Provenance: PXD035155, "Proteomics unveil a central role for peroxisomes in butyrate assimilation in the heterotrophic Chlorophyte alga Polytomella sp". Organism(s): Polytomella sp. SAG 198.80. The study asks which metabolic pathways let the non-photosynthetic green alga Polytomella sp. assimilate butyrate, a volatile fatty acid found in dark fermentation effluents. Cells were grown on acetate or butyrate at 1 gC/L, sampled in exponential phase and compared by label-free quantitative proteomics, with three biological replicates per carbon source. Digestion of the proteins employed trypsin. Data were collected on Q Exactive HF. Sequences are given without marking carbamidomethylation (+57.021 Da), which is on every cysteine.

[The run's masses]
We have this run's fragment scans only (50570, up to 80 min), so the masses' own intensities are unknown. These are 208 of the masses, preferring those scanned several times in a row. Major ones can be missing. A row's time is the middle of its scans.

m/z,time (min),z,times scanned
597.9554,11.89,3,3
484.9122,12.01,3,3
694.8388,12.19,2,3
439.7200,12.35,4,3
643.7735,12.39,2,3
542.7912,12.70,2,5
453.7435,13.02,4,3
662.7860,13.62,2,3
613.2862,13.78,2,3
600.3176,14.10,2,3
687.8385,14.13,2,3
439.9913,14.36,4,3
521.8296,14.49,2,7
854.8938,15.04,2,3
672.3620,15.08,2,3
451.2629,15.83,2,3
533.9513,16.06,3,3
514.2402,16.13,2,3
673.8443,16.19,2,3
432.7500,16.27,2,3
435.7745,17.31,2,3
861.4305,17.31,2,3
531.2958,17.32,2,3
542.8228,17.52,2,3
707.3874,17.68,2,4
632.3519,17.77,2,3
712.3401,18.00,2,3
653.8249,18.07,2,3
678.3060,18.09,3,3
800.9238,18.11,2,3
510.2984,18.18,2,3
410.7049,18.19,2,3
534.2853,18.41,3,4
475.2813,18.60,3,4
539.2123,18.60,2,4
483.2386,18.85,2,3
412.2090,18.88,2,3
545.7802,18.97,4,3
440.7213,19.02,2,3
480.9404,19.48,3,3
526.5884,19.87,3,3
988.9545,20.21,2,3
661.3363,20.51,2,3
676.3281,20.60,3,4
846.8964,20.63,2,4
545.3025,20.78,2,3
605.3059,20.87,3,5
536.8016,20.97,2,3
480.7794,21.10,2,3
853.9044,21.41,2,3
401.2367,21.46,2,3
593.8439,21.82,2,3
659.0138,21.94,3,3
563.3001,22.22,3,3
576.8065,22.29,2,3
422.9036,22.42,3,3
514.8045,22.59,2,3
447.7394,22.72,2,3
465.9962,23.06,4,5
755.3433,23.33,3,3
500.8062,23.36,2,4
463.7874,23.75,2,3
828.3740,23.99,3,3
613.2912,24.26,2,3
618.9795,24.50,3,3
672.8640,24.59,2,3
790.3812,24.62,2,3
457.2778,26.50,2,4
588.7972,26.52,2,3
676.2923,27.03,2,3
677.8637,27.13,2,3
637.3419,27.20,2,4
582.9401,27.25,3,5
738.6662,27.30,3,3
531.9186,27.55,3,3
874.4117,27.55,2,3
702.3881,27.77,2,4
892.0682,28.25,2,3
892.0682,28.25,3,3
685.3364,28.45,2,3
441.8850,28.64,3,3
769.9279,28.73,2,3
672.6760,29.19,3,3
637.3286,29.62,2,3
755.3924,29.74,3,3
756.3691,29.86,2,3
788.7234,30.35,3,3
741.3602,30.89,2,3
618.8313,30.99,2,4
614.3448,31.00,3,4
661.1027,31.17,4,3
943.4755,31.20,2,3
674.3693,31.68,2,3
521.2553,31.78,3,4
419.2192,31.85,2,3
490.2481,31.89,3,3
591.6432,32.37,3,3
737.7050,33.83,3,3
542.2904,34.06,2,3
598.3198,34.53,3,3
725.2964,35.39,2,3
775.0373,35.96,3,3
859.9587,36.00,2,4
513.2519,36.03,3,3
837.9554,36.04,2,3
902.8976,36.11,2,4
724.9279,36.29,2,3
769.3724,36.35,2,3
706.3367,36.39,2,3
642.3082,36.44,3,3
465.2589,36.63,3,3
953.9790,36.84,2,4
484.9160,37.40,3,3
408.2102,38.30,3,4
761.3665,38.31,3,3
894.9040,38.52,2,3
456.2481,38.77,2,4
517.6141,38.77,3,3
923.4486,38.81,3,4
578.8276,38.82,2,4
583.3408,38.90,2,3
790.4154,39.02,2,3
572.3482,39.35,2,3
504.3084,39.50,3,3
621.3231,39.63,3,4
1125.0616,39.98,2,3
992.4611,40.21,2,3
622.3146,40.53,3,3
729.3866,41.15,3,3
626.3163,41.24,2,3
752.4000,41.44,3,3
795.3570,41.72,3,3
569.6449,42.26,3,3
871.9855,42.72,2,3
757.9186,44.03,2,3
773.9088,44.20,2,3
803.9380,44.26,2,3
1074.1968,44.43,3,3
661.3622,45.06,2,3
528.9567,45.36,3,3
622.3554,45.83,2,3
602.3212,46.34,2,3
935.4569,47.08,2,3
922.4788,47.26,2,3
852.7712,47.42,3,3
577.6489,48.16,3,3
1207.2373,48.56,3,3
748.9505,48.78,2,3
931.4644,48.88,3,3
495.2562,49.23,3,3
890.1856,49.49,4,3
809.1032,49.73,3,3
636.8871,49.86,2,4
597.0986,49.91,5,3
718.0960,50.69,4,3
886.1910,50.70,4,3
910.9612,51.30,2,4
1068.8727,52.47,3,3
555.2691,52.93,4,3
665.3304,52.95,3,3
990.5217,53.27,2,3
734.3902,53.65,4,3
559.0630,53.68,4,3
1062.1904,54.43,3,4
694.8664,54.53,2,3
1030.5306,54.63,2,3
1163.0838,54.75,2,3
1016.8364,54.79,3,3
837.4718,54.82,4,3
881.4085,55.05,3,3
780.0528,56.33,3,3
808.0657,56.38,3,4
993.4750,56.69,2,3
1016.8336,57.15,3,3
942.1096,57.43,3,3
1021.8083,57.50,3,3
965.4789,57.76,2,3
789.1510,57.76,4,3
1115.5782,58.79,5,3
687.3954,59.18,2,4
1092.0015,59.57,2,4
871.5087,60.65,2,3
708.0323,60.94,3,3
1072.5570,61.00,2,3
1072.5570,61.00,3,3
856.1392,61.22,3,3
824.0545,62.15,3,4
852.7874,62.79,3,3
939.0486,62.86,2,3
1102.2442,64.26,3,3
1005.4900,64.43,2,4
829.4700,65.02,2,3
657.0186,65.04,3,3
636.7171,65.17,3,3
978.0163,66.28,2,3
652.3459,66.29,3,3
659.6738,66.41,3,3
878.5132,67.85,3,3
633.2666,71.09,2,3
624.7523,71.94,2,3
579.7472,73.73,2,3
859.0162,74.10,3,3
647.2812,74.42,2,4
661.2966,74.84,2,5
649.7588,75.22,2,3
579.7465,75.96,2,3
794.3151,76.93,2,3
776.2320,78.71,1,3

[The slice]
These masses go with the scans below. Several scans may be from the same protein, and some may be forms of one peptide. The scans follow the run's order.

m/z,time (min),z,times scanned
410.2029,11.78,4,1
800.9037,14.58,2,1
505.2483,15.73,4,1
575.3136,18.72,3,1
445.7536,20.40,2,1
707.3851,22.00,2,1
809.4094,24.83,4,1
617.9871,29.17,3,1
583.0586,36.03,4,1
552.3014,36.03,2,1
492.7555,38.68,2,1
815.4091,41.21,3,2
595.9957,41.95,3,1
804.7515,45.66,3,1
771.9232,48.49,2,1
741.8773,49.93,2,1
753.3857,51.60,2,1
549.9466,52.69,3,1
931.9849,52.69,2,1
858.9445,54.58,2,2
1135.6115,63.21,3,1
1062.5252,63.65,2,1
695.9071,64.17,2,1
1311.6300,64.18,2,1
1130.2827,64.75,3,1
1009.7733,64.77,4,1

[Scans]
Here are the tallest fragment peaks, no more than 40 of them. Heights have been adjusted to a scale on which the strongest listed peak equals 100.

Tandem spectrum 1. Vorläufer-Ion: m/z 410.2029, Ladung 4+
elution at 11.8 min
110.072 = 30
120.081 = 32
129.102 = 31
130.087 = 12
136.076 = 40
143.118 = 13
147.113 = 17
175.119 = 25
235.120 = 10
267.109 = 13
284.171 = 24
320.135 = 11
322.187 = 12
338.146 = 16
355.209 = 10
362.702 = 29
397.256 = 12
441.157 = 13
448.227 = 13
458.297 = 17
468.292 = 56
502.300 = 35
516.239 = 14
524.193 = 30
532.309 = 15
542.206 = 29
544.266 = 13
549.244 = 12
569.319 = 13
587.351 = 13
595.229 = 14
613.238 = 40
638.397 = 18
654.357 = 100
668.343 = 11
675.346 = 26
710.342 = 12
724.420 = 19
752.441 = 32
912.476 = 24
Assigned peaks:
- immonium H, 110.072
- y1-H2O+, 129.102
- y1-NH3+, 130.087
- y1+, 147.113
- b2+, 267.109
- y2+, 284.171
- b3-H2O+, 320.135
- internal ALH, 322.187
- b3+, 338.146
- y3+, 397.256
- y8-NH3++, 448.227
- y4+, 468.292
- b5-H2O+, 524.193
- b5+, 542.206
- b6-CH4SO+, 549.244
- b6-H2O+, 595.229
- b6+, 613.238
- y6+, 638.397
- y7+, 752.441
- y8+, 912.476
Sequence: EHAM(+15.99)GAICNGIALHK
Est. probability: 0.99

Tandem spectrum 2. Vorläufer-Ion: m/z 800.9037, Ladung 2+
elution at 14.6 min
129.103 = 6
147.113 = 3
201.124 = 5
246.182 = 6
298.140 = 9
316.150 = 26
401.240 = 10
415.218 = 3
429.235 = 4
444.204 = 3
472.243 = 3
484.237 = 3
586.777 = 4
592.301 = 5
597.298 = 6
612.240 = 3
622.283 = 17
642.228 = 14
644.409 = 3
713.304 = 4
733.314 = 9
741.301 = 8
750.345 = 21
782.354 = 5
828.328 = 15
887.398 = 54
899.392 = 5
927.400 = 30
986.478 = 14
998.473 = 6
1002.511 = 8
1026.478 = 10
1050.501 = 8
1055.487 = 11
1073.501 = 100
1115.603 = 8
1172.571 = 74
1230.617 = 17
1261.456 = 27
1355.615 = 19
Assigned peaks:
- y1-H2O+, 129.103
- y1+, 147.113
- b2+, 201.124
- y2+, 246.182
- b3-H2O+, 298.140
- b3+, 316.150
- a4+, 401.240
- internal SDIV, 415.218
- b4+, 429.235
- y7++, 444.204
- y5+, 622.283
- y6-NH3+, 733.314
- y6+, 750.345
- y7+, 887.398
- y8+, 986.478
- y9-H2O+, 1055.487
- y9+, 1073.501
- y10+, 1172.571
- b12+, 1355.615
Sequence: LSDIVSVHQCTDVK
Est. probability: 0.99

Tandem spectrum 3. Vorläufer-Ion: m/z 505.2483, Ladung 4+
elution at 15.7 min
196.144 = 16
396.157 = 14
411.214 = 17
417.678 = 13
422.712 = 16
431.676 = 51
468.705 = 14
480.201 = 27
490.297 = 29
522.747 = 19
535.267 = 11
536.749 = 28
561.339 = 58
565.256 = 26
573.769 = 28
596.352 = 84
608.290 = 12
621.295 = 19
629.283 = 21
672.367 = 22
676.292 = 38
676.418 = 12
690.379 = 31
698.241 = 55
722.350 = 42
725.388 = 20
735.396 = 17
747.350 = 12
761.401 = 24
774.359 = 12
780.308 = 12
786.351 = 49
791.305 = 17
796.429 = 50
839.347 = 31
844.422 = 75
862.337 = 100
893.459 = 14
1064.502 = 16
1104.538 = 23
Assigned peaks:
- b8++, 396.157
- b9++, 431.676
- b10++, 480.201
- y4+, 490.297
- b11++, 536.749
- y5+, 561.339
- b12++, 565.256
- b13++, 629.283
- y6-H2O+, 672.367
- y6+, 690.379
- y7+, 761.401
- b8+, 791.305
- b9+, 862.337
Sequence: ADSHDAHGAPLGQAEATLTR
Est. probability: 0.90

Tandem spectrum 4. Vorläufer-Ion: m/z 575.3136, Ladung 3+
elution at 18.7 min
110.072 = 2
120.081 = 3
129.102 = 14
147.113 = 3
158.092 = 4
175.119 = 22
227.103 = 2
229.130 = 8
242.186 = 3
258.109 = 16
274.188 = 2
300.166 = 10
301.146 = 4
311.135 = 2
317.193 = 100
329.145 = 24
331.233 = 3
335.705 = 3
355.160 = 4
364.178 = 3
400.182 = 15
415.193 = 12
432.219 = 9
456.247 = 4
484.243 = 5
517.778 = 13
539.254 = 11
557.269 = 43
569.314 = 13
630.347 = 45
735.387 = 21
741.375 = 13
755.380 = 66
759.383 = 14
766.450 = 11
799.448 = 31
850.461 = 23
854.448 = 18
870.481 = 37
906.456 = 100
Assigned peaks: none made
Sequence: not identified

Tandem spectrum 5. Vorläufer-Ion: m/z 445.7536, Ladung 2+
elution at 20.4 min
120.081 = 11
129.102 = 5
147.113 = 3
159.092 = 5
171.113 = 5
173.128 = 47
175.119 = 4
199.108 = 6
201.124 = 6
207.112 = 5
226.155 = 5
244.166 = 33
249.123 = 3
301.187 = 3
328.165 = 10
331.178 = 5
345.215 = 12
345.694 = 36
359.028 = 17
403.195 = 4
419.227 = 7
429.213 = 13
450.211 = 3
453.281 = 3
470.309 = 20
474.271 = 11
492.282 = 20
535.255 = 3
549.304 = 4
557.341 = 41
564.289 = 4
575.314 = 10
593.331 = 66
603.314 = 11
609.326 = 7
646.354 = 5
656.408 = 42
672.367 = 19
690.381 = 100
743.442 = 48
Assigned peaks:
- immonium F, 120.081
- y1-H2O+, 129.102
- y1+, 147.113
- internal PT-CO, 171.113
- a2+, 173.128
- internal PT, 199.108
- b2+, 201.124
- y2-H2O+, 226.155
- y2+, 244.166
- internal TF, 249.123
- y3+, 345.215
- y6++, 345.694
- y4-H2O+, 474.271
- y4+, 492.282
- y5-H2O+, 575.314
- y5+, 593.331
- y6-H2O+, 672.367
- y6+, 690.381
Sequence: SLPTFTPK
Est. probability: 0.99

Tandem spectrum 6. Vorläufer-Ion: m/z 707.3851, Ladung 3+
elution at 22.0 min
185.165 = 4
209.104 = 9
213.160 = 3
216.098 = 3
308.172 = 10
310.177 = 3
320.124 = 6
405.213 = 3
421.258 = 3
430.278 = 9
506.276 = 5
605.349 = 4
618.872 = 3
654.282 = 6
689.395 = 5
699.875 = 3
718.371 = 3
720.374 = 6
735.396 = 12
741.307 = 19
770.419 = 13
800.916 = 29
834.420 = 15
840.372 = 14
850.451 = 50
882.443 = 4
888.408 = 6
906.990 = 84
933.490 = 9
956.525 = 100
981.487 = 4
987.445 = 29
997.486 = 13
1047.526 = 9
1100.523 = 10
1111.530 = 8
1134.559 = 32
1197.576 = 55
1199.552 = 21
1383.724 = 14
Assigned peaks:
- internal VI-CO, 185.165
- b2+, 209.104
- internal VI, 213.160
- internal TN, 216.098
- b3+, 308.172
- b4+, 421.258
- y4+, 430.278
- y13++, 699.875
- y14++, 735.396
- y15++, 800.916
- y16++, 850.451
- y17++, 906.990
- y9+, 956.525
Sequence: AHVIVMAATNRPNSIDAALR
Est. probability: 0.90

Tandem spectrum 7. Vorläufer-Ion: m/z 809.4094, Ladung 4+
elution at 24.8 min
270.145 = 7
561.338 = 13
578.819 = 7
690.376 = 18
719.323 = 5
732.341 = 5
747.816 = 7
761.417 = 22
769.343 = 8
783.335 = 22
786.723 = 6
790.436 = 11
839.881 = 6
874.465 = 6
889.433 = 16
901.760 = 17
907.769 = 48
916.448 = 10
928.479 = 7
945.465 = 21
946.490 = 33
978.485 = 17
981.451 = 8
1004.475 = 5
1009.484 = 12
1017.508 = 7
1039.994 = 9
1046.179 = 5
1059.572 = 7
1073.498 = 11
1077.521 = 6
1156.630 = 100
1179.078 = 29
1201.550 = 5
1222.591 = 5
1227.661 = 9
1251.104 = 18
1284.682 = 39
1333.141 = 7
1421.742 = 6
Relative to scan 3, this peptide measures about 1216.64 Da heavier. Shared peaks include that scan's y5+, y6+ and y7+. Moved by the same mass, divided by the ion's charge: that scan's b8++ to 1004.475 (b20++ here), b9++ to 1039.994 (b21++ here).
Assigned peaks:
- b3-H2O+, 270.145
- y5+, 561.338
- y11++, 578.819
- y6+, 690.376
- y7+, 761.417
- y27+++, 907.769
- y18++, 916.448
- y9-H2O+, 928.479
- y28+++, 945.465
- y9+, 946.490
- b20++, 1004.475
- y20++, 1009.484
- b21++, 1039.994
- y10+, 1059.572
- y11+, 1156.630
- y23++, 1179.078
- y24++, 1222.591
- y12+, 1227.661
- y25++, 1251.104
- y13+, 1284.682
- y14+, 1421.742
Sequence: VSTLIGYGSPNKADSHDAHGAPLGQAEATLTR
Est. probability: 0.99

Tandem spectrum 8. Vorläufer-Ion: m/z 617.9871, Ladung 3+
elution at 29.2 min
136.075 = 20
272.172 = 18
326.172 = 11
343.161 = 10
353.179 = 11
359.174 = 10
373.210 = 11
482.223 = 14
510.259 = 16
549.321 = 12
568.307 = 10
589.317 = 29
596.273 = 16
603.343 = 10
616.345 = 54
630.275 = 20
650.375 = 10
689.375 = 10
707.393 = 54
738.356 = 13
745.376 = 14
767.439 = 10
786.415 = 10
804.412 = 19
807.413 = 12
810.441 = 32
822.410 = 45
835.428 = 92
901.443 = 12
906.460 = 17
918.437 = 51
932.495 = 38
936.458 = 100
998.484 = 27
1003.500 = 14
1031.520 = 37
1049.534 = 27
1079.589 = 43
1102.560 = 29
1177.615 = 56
Assigned peaks:
- immonium Y, 136.075
- b3-H2O+, 353.179
- y3+, 373.210
- b4-H2O+, 482.223
- y4+, 510.259
- y7+, 835.428
- y8+, 998.484
Sequence: ELQELIQYPVEHPEK
Est. probability: 0.75

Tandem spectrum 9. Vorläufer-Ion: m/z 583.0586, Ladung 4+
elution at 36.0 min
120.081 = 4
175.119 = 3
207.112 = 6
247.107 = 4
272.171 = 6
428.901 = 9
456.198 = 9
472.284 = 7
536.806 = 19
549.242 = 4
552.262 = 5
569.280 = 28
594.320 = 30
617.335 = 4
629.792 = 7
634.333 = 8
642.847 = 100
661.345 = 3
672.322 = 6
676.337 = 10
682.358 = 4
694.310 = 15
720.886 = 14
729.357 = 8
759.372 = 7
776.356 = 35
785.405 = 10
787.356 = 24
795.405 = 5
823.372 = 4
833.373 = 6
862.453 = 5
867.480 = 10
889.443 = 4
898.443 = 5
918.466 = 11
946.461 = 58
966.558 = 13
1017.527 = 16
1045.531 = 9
Assigned peaks:
- immonium F, 120.081
- y1+, 175.119
- y11+++, 428.901
- y8++, 472.284
- y9++, 536.806
- y10++, 594.320
- y11-NH3++, 634.333
- y11++, 642.847
- y13++, 720.886
- b6+, 776.356
- b7+, 889.443
- b16-H2O++, 898.443
- a8+, 918.466
- b8+, 946.461
- b9+, 1045.531
Sequence: FDREIDIGVPDETGRLEVLR
Est. probability: 0.90

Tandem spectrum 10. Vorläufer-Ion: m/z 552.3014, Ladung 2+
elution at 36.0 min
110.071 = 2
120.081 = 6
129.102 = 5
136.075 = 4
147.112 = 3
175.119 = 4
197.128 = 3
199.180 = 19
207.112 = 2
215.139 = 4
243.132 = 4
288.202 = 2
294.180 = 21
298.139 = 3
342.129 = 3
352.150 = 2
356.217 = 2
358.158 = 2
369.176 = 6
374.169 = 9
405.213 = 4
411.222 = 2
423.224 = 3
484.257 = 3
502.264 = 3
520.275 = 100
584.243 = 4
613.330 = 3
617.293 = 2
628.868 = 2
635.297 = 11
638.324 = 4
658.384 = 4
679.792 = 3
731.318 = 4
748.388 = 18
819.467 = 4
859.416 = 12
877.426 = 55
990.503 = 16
Assigned peaks:
- immonium F, 120.081
- y1-H2O+, 129.102
- y1+, 147.112
- a2+, 199.180
- internal LE-CO, 215.139
- internal LE, 243.132
- y2+, 294.180
- internal DPE, 342.129
- b3+, 356.217
- internal ELD, 358.158
- internal PEF, 374.169
- y3-H2O+, 405.213
- y3+, 423.224
- y4-H2O+, 502.264
- y4+, 520.275
- y5-H2O+, 617.293
- y5+, 635.297
- y6+, 748.388
- y7-H2O+, 859.416
- y7+, 877.426
- y8+, 990.503
Sequence: LLELDPEFK
Est. probability: 0.99

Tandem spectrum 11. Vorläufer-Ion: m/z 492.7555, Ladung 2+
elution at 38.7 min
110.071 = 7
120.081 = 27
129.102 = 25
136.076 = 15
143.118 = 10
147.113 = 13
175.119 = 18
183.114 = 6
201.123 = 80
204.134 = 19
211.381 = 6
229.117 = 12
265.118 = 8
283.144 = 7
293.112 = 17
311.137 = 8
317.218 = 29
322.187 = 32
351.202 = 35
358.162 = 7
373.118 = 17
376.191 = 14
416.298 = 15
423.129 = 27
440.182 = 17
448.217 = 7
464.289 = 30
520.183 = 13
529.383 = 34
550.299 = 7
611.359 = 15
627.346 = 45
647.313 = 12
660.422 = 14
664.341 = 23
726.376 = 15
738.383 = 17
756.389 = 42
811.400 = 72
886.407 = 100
Assigned peaks:
- immonium F, 120.081
- y1-H2O+, 129.102
- immonium Y, 136.076
- y1+, 147.113
- a2+, 201.123
- y2+, 204.134
- b2+, 229.117
- y3+, 317.218
- b3+, 358.162
- internal EYF, 440.182
- y4+, 464.289
- y5+, 627.346
- y6-H2O+, 738.383
- y6+, 756.389
Sequence: DLEYFLGK
Est. probability: 0.99

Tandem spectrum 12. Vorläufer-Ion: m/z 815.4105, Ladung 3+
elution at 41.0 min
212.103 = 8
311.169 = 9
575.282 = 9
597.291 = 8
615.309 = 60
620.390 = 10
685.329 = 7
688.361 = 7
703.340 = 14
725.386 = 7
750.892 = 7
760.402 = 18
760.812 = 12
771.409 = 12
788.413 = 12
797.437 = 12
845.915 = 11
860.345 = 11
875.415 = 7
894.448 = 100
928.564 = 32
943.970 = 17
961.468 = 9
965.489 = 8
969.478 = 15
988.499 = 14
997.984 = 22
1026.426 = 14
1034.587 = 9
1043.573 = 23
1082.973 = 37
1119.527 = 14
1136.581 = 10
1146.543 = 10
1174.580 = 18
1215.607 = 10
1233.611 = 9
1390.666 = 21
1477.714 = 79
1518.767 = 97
Assigned peaks:
- internal VPN, 311.169
- y15++, 845.915
- y16++, 894.448
- y9+, 928.564
- y17++, 943.970
- y10+, 1043.573
- y12+, 1390.666
- y13+, 1477.714
Sequence: ETVVEVPNVSW(+31.99)EDIGGLEGVKR
Est. probability: 0.40

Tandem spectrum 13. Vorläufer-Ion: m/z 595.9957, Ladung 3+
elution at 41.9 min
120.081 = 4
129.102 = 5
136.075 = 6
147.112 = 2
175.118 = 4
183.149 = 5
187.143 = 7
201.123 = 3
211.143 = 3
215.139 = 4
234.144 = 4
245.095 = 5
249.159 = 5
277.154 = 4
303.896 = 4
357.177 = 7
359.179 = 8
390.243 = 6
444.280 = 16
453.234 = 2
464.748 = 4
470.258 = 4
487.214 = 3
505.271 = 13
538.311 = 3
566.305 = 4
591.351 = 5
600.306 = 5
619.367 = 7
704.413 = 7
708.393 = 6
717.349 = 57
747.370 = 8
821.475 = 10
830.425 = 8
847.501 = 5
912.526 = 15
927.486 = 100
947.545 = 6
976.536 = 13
Assigned peaks:
- immonium Y, 136.075
- y1+, 175.118
- internal IP-CO, 183.149
- a2+, 201.123
- internal IP, 211.143
- internal IY-CO, 249.159
- internal IY, 277.154
- b3+, 357.177
- y6++, 359.179
- y3+, 390.243
- b4-NH3+, 453.234
- b4+, 470.258
- y4+, 505.271
- y6+, 717.349
- y7+, 830.425
- y8+, 927.486
Sequence: LDQLIYIPLPDDKSR
Est. probability: 0.99

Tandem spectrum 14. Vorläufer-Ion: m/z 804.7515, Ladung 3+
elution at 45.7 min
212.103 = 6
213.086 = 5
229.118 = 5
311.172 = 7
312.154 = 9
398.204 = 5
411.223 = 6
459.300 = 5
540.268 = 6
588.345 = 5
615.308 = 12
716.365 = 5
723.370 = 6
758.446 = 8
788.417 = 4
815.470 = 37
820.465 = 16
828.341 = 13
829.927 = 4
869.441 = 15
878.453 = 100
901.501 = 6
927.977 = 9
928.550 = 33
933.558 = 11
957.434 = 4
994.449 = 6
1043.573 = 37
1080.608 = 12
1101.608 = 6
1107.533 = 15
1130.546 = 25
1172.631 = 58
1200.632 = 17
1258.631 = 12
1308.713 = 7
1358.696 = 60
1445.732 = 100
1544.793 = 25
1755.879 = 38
Assigned peaks:
- internal PN, 212.103
- b2-H2O+, 213.086
- internal VE, 229.118
- internal VPN, 311.172
- b3-H2O+, 312.154
- internal PNVS, 398.204
- b4-H2O+, 411.223
- y4+, 459.300
- b5-H2O+, 540.268
- y5+, 588.345
- y13++, 723.370
- y7+, 758.446
- y8+, 815.470
- y15++, 829.927
- y16-H2O++, 869.441
- y16++, 878.453
- y17++, 927.977
- y9+, 928.550
- y10+, 1043.573
- y11+, 1172.631
- y12+, 1358.696
- y13+, 1445.732
- y14+, 1544.793
- y16+, 1755.879
Sequence: ETVVEVPNVSWEDIGGLEGVKR
Est. probability: 0.99

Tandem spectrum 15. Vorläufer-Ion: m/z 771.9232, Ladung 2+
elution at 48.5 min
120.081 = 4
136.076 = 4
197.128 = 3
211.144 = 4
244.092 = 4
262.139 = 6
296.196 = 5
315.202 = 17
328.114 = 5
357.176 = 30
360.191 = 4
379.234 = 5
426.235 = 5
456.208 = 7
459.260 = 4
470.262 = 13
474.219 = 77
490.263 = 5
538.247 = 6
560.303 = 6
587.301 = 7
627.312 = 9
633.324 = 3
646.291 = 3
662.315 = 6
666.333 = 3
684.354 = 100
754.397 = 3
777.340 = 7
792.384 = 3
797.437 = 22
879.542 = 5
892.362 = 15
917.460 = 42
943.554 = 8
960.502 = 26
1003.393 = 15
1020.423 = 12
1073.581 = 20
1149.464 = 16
Against scan 13, the neutral mass is about 243.13 Da lighter. Shared peaks include scan 13's b3+ and b4+. Moved by the same mass: that scan's y4+ to 262.139 (y2+ here), y6+ to 474.219 (y4+ here), y7+ to 587.301 (y5+ here), y8+ to 684.354 (y6+ here).
Assigned peaks:
- immonium Y, 136.076
- internal IP, 211.144
- internal DQ, 244.092
- y2+, 262.139
- internal PDD, 328.114
- b3+, 357.176
- y4-H2O+, 456.208
- b4+, 470.262
- y4+, 474.219
- internal PLPDD, 538.247
- y5+, 587.301
- y6+, 684.354
- y7+, 797.437
- y8+, 960.502
- y9+, 1073.581
Sequence: LDQLIYIPLPDDK
Est. probability: 0.99

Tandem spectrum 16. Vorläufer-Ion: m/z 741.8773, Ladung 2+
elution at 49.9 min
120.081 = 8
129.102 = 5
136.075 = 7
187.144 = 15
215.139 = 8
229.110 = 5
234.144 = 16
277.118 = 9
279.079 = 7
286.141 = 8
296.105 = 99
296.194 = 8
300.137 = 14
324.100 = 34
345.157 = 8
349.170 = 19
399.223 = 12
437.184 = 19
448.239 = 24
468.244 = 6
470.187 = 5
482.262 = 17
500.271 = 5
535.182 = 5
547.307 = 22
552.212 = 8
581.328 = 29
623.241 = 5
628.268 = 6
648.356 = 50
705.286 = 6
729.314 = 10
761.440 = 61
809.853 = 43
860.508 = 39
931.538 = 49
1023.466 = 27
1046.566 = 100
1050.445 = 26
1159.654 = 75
Assigned peaks:
- y1-H2O+, 129.102
- immonium Y, 136.075
- internal LT-CO, 187.144
- internal LT, 215.139
- y2+, 234.144
- internal DAV, 286.141
- a2+, 296.105
- b2+, 324.100
- y3+, 349.170
- internal LDAV, 399.223
- b3+, 437.184
- y4+, 448.239
- y5+, 547.307
- b4+, 552.212
- b5+, 623.241
- y6+, 648.356
- y7+, 761.440
- y8+, 860.508
- y9+, 931.538
- y10+, 1046.566
- y11+, 1159.654
Sequence: CYLDAVLTVVDSK
Est. probability: 0.99

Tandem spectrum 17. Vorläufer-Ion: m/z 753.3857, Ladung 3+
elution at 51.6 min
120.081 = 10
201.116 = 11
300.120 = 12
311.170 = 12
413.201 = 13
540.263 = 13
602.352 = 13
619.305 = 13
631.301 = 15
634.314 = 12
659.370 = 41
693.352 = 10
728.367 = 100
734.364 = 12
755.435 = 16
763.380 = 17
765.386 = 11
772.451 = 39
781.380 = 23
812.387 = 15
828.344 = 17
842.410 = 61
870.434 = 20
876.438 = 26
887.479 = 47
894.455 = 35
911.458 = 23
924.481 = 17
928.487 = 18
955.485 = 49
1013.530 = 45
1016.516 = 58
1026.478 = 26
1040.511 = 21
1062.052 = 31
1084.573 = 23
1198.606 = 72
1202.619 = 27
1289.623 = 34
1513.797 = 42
Assigned peaks:
- internal VPN, 311.170
- b5-H2O+, 540.263
- y6+, 602.352
- y7+, 659.370
- y8-NH3+, 755.435
- y8+, 772.451
- y9+, 887.479
- y18-NH3++, 955.485
- y19++, 1013.530
- y10+, 1016.516
- y11+, 1202.619
- y12+, 1289.623
Sequence: ETVVEVPNVSWEDIGGLEGVK at M+2
Est. probability: 0.85

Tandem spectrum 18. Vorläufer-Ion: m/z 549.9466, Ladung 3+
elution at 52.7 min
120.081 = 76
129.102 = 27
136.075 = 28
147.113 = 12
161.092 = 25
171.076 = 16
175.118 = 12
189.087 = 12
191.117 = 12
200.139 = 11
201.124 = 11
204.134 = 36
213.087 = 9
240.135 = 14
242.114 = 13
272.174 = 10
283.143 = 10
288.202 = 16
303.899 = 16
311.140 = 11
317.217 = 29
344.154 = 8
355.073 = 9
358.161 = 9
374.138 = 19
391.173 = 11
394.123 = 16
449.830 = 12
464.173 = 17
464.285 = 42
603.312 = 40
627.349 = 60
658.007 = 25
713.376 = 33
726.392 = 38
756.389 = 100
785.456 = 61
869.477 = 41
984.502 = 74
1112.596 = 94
Compared with scan 11, this peptide measures about 663.32 Da heavier. The peaks in common include that scan's y1+, y2+, y3+, y4+, y5+ and y6+.
Assigned peaks:
- immonium F, 120.081
- y1-H2O+, 129.102
- immonium Y, 136.075
- y1+, 147.113
- a2+, 161.092
- b2-H2O+, 171.076
- b2+, 189.087
- y2+, 204.134
- b3-H2O+, 242.114
- internal YF-CO, 283.143
- internal YF, 311.140
- y3+, 317.217
- internal DLE, 358.161
- y4+, 464.285
- y5+, 627.349
- y6+, 756.389
- y7+, 869.477
- y8+, 984.502
- y9+, 1112.596
Sequence: TSAFEKDLEYFLGK
Est. probability: 0.99

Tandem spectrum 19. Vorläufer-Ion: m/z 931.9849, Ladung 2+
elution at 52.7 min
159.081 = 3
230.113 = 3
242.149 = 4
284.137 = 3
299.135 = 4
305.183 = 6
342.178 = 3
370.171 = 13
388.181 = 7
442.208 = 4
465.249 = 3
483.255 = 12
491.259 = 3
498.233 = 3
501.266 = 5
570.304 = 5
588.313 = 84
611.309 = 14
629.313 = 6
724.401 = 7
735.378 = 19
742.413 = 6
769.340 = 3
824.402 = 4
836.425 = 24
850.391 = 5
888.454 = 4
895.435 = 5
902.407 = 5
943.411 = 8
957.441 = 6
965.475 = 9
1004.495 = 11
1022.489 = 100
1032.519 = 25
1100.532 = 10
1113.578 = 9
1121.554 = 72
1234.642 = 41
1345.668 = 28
Assigned peaks:
- internal ATG, 230.113
- internal LQ, 242.149
- internal PW, 284.137
- b4-H2O+, 299.135
- y3+, 305.183
- b5-H2O+, 370.171
- b5+, 388.181
- internal PWSA, 442.208
- b6-H2O+, 483.255
- y4+, 491.259
- b6+, 501.266
- y5-H2O+, 570.304
- y5+, 588.313
- b7-H2O+, 611.309
- b8-H2O+, 724.401
- y6+, 735.378
- b8+, 742.413
- y7+, 836.425
- y17++, 888.454
- y8+, 965.475
- y9-H2O+, 1004.495
- y9+, 1022.489
- y10+, 1121.554
- y11+, 1234.642
- y12-NH3+, 1345.668
Sequence: SATGALQLVGETFPWSAK
Est. probability: 0.99

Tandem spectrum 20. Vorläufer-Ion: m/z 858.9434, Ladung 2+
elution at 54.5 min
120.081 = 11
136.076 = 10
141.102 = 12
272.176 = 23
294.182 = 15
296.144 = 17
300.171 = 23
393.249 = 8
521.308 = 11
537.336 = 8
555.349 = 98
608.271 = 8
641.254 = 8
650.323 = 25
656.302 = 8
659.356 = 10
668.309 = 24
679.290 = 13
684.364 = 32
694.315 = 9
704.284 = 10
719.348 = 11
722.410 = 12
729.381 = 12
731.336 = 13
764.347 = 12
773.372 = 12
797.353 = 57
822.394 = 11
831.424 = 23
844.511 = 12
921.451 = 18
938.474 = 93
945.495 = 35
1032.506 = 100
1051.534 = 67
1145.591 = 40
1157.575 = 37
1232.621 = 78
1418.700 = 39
Assigned peaks:
- immonium F, 120.081
- immonium Y, 136.076
- a2+, 272.176
- y2+, 294.182
- b2+, 300.171
- y3+, 393.249
- y4+, 521.308
- y5+, 684.364
- y6+, 831.424
- y7+, 945.495
- y8+, 1032.506
- y9+, 1145.591
- y10+, 1232.621
Sequence: LWGQSISNFYQVFK
Est. probability: 0.99

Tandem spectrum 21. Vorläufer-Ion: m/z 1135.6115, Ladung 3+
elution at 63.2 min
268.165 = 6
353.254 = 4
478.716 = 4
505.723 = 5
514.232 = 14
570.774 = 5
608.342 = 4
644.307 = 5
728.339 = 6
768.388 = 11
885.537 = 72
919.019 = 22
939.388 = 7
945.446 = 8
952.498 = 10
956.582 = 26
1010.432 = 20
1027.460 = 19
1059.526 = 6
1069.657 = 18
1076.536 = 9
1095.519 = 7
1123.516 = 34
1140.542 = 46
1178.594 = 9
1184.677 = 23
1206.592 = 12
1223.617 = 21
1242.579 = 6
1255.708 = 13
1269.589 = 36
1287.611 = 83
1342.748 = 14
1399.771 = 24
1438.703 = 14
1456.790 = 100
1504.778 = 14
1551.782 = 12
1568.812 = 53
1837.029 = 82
Assigned peaks:
- internal LPG, 268.165
- b8++, 478.716
- b9-NH3++, 505.723
- b9++, 514.232
- b10++, 570.774
- b11++, 644.307
- y8+, 885.537
- y19++, 919.019
- b8-NH3+, 939.388
- y9+, 956.582
- b9-NH3+, 1010.432
- b9+, 1027.460
- y10+, 1069.657
- b10-CH4SO+, 1076.536
- b10-NH3+, 1123.516
- b10+, 1140.542
- y11+, 1184.677
- b11-CH4SO+, 1223.617
- y12+, 1255.708
- b11-H2O+, 1269.589
- b11+, 1287.611
- y13+, 1342.748
- y14+, 1399.771
- y15+, 1456.790
- b14-CH4SO+, 1504.778
- y19+, 1837.029
Sequence: QHSQTM(+15.99)LNALFPALPGLIGGSADLAPSNLTLLK
Est. probability: 0.90

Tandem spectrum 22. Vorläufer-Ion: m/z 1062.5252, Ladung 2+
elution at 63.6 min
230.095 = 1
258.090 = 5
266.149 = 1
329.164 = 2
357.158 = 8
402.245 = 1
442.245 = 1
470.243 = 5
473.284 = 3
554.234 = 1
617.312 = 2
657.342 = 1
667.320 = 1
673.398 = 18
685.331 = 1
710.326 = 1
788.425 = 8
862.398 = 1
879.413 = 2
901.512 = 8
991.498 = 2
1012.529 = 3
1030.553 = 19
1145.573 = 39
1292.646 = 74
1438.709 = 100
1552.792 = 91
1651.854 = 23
Assigned peaks:
- internal PC-CO, 230.095
- internal PC, 258.090
- internal PCV, 357.158
- y3+, 402.245
- internal PCVL, 470.243
- y4+, 473.284
- b6-H2O+, 554.234
- internal PCVLF, 617.312
- a7+, 657.342
- b7-H2O+, 667.320
- y6+, 673.398
- b7+, 685.331
- y7+, 788.425
- y8+, 901.512
- y9-H2O+, 1012.529
- y9+, 1030.553
- y10+, 1145.573
- y11+, 1292.646
- y13+, 1552.792
- y14+, 1651.854
Sequence: GSAPCVLFFDELDSIAVQR
Est. probability: 0.99

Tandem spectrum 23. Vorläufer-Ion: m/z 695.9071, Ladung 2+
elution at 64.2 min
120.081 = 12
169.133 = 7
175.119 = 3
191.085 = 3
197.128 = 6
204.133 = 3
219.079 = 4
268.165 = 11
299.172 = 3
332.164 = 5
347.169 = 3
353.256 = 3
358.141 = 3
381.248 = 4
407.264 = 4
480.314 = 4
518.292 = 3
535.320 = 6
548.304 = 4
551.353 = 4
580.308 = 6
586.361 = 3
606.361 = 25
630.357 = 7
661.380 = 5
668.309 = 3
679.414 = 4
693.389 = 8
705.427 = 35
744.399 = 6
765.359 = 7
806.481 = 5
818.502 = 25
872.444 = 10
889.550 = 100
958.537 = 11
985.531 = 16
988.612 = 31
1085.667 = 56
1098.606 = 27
Assigned peaks:
- immonium F, 120.081
- internal PV-CO, 169.133
- internal PV, 197.128
- internal PVA, 268.165
- internal VAQ, 299.172
- internal AQF, 347.169
- internal PVAI, 381.248
- y3+, 407.264
- internal PVAIV, 480.314
- y4-NH3+, 518.292
- y4+, 535.320
- internal PVAIVA, 551.353
- y5+, 606.361
- y6+, 705.427
- y7+, 818.502
- y8+, 889.550
- y9+, 988.612
- y10+, 1085.667
Sequence: ASFPVAIVAQFLK
Est. probability: 0.99

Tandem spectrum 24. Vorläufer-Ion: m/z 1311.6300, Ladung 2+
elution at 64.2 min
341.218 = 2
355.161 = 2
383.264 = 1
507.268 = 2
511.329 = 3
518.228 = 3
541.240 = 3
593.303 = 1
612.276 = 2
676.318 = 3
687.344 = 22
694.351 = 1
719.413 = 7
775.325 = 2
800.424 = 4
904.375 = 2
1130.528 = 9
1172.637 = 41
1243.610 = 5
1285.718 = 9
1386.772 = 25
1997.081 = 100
Assigned peaks:
- b4+, 518.228
- y6+, 687.344
- b6+, 775.325
- y7+, 800.424
- b7+, 904.375
- y10+, 1130.528
- y11+, 1243.610
Sequence: YPQEWAEFSQLISNELPAGWEK
Est. probability: 0.90

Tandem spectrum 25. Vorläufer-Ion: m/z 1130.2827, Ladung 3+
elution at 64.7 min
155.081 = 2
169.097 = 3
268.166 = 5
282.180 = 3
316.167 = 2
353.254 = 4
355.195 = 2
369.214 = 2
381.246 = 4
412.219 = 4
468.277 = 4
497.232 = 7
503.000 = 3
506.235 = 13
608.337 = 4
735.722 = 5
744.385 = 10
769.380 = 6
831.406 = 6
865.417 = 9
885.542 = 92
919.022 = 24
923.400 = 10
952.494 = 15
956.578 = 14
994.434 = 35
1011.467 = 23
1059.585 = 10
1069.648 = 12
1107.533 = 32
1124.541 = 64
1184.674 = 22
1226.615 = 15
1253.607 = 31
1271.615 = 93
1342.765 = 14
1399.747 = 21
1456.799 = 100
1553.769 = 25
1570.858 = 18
Against scan 21, this peptide measures about 15.99 Da lighter. The peaks in common include scan 21's y8+, y9+, y10+, y11+, y13+, y15+ and y19++. Moved by the same mass, divided by the ion's charge: scan 21's b9+ to 1011.467, b9++ to 506.235, b10+ to 1124.541, b11+ to 1271.615.
Assigned peaks:
- internal PG, 155.081
- internal PA, 169.097
- internal LPG, 268.166
- internal PAL, 282.180
- internal FPA, 316.167
- internal LAPS, 369.214
- internal LPGL, 381.246
- internal PSNL, 412.219
- b9-H2O++, 497.232
- b9++, 506.235
- y8+, 885.542
- y19++, 919.022
- b8-NH3+, 923.400
- y9+, 956.578
- b9-NH3+, 994.434
- b9+, 1011.467
- y10+, 1069.648
- b10-NH3+, 1107.533
- b10+, 1124.541
- y11+, 1184.674
- b11-H2O+, 1253.607
- b11+, 1271.615
- y13+, 1342.765
- y15+, 1456.799
Sequence: QHSQTMLNALFPALPGLIGGSADLAPSNLTLLK
Est. probability: 0.90

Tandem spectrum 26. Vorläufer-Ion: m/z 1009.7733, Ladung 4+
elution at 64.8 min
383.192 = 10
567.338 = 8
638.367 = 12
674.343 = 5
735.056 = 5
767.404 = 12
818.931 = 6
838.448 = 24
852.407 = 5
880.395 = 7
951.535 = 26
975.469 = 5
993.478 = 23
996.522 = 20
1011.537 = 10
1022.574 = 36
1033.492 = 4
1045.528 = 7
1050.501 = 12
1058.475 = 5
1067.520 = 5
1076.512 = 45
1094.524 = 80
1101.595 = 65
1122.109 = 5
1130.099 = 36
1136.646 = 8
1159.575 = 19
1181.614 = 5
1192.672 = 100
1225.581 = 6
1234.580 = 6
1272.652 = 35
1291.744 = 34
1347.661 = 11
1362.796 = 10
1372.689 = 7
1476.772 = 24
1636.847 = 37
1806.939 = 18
Assigned peaks:
- internal PGVE, 383.192
- y5+, 567.338
- y6+, 638.367
- b13++, 674.343
- y7+, 767.404
- y16++, 818.931
- y8+, 838.448
- b8+, 880.395
- y9+, 951.535
- b9-H2O+, 975.469
- b9+, 993.478
- y20++, 996.522
- y10+, 1022.574
- b10-H2O+, 1076.512
- b10+, 1094.524
- y22++, 1101.595
- y23++, 1130.099
- y12+, 1192.672
- y13+, 1291.744
- b13+, 1347.661
- y14+, 1362.796
- y16+, 1636.847
- y18+, 1806.939
Sequence: TPGHPENFLTPGVEVTTGPLGQGICNAVGLALAEAHLAAR
Est. probability: 0.90

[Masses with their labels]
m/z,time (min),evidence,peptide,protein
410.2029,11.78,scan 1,EHAM(+15.99)GAICNGIALHK,Transketolase (A0A7S0V5K1)
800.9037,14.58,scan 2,LSDIVSVHQCTDVK,Cell division cycle protein 48 (A0A6U0V8L6)
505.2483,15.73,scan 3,ADSHDAHGAPLGQAEATLTR,Transketolase (A0A7S0V5K1)
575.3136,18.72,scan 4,unknown,-
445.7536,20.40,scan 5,SLPTFTPK,Transketolase (A0A7S0V5K1)
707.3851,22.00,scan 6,AHVIVMAATNRPNSIDAALR,Cell division cycle protein 48 (A0A6U0V8L6)
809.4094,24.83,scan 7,VSTLIGYGSPNKADSHDAHGAPLGQAEATLTR,Transketolase (A0A7S0V5K1)
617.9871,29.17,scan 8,ELQELIQYPVEHPEK (uncertain),"Cell division cycle protein 48 (A0A6U0V8L6), if the peptide is right"
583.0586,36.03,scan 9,FDREIDIGVPDETGRLEVLR,Cell division cycle protein 48 (A0A6U0V8L6)
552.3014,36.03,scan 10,LLELDPEFK,CobW/HypB/UreG nucleotide-binding domain-containing protein (A0A7S0ULM0)
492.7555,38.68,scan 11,DLEYFLGK,Heme oxygenase (A0A7S0Y954)
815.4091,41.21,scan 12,ETVVEVPNVSW(+31.99)EDIGGLEGVKR (only a guess),"Cell division cycle protein 48 (A0A6U0V8L6), if the peptide is right"
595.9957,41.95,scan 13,LDQLIYIPLPDDKSR,Cell division cycle protein 48 (A0A6U0V8L6)
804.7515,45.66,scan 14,ETVVEVPNVSWEDIGGLEGVKR,Cell division cycle protein 48 (A0A6U0V8L6)
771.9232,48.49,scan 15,LDQLIYIPLPDDK,Cell division cycle protein 48 (A0A6U0V8L6)
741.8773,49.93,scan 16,CYLDAVLTVVDSK,CobW/HypB/UreG nucleotide-binding domain-containing protein (A0A7S0ULM0)
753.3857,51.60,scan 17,ETVVEVPNVSWEDIGGLEGVK at M+2,Cell division cycle protein 48 (A0A6U0V8L6)
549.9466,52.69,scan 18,TSAFEKDLEYFLGK,Heme oxygenase (A0A7S0Y954)
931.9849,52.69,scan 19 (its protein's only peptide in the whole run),SATGALQLVGETFPWSAK,Thioredoxin domain-containing protein (A0A7S0UQ79) (rests on one peptide)
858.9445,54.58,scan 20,LWGQSISNFYQVFK,Heme oxygenase (A0A7S0Y954)
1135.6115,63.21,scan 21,QHSQTM(+15.99)LNALFPALPGLIGGSADLAPSNLTLLK,Transketolase (A0A7S0V5K1)
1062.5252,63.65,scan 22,GSAPCVLFFDELDSIAVQR,Cell division cycle protein 48 (A0A6U0V8L6)
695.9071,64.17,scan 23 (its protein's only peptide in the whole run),ASFPVAIVAQFLK,Uncharacterized protein (A0A7S0UX55) (rests on one peptide)
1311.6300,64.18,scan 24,YPQEWAEFSQLISNELPAGWEK,Transketolase (A0A7S0V5K1)
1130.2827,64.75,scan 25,QHSQTMLNALFPALPGLIGGSADLAPSNLTLLK,Transketolase (A0A7S0V5K1)
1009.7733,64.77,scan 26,TPGHPENFLTPGVEVTTGPLGQGICNAVGLALAEAHLAAR,Transketolase (A0A7S0V5K1)

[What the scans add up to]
- Scans 1, 3, 5, 7, 21, 24, 25 and 26: 7 peptides of Transketolase (PPAR00522_LOCUS13317, A0A7S0V5K1, Polytomella parva). These scans cover residues 151-190, 299-330, 375-404, 412-444 and 465-479 of its 510 residues.
- Scans 2, 6, 9, 13, 14, 15, 17 and 22: 8 peptides of Cell division cycle protein 48 (PPAR00522_LOCUS7391, A0A6U0V8L6, Polytomella parva). These scans cover residues 99-112, 341-360, 365-384, 468-489, 570-588 and 641-655 of its 827 residues. Scans 8 and 12 may belong here too.
- Scans 10 and 16: 2 peptides of CobW/HypB/UreG nucleotide-binding domain-containing protein (PPAR00522_LOCUS112, A0A7S0ULM0, Polytomella parva). These scans cover residues 126-138 and 219-227 of its 286 residues.
- Scans 11, 18 and 20: 3 peptides of Heme oxygenase (PPAR00522_LOCUS3489, A0A7S0Y954, Polytomella parva). These scans cover residues 53-66 and 94-107 of its 267 residues.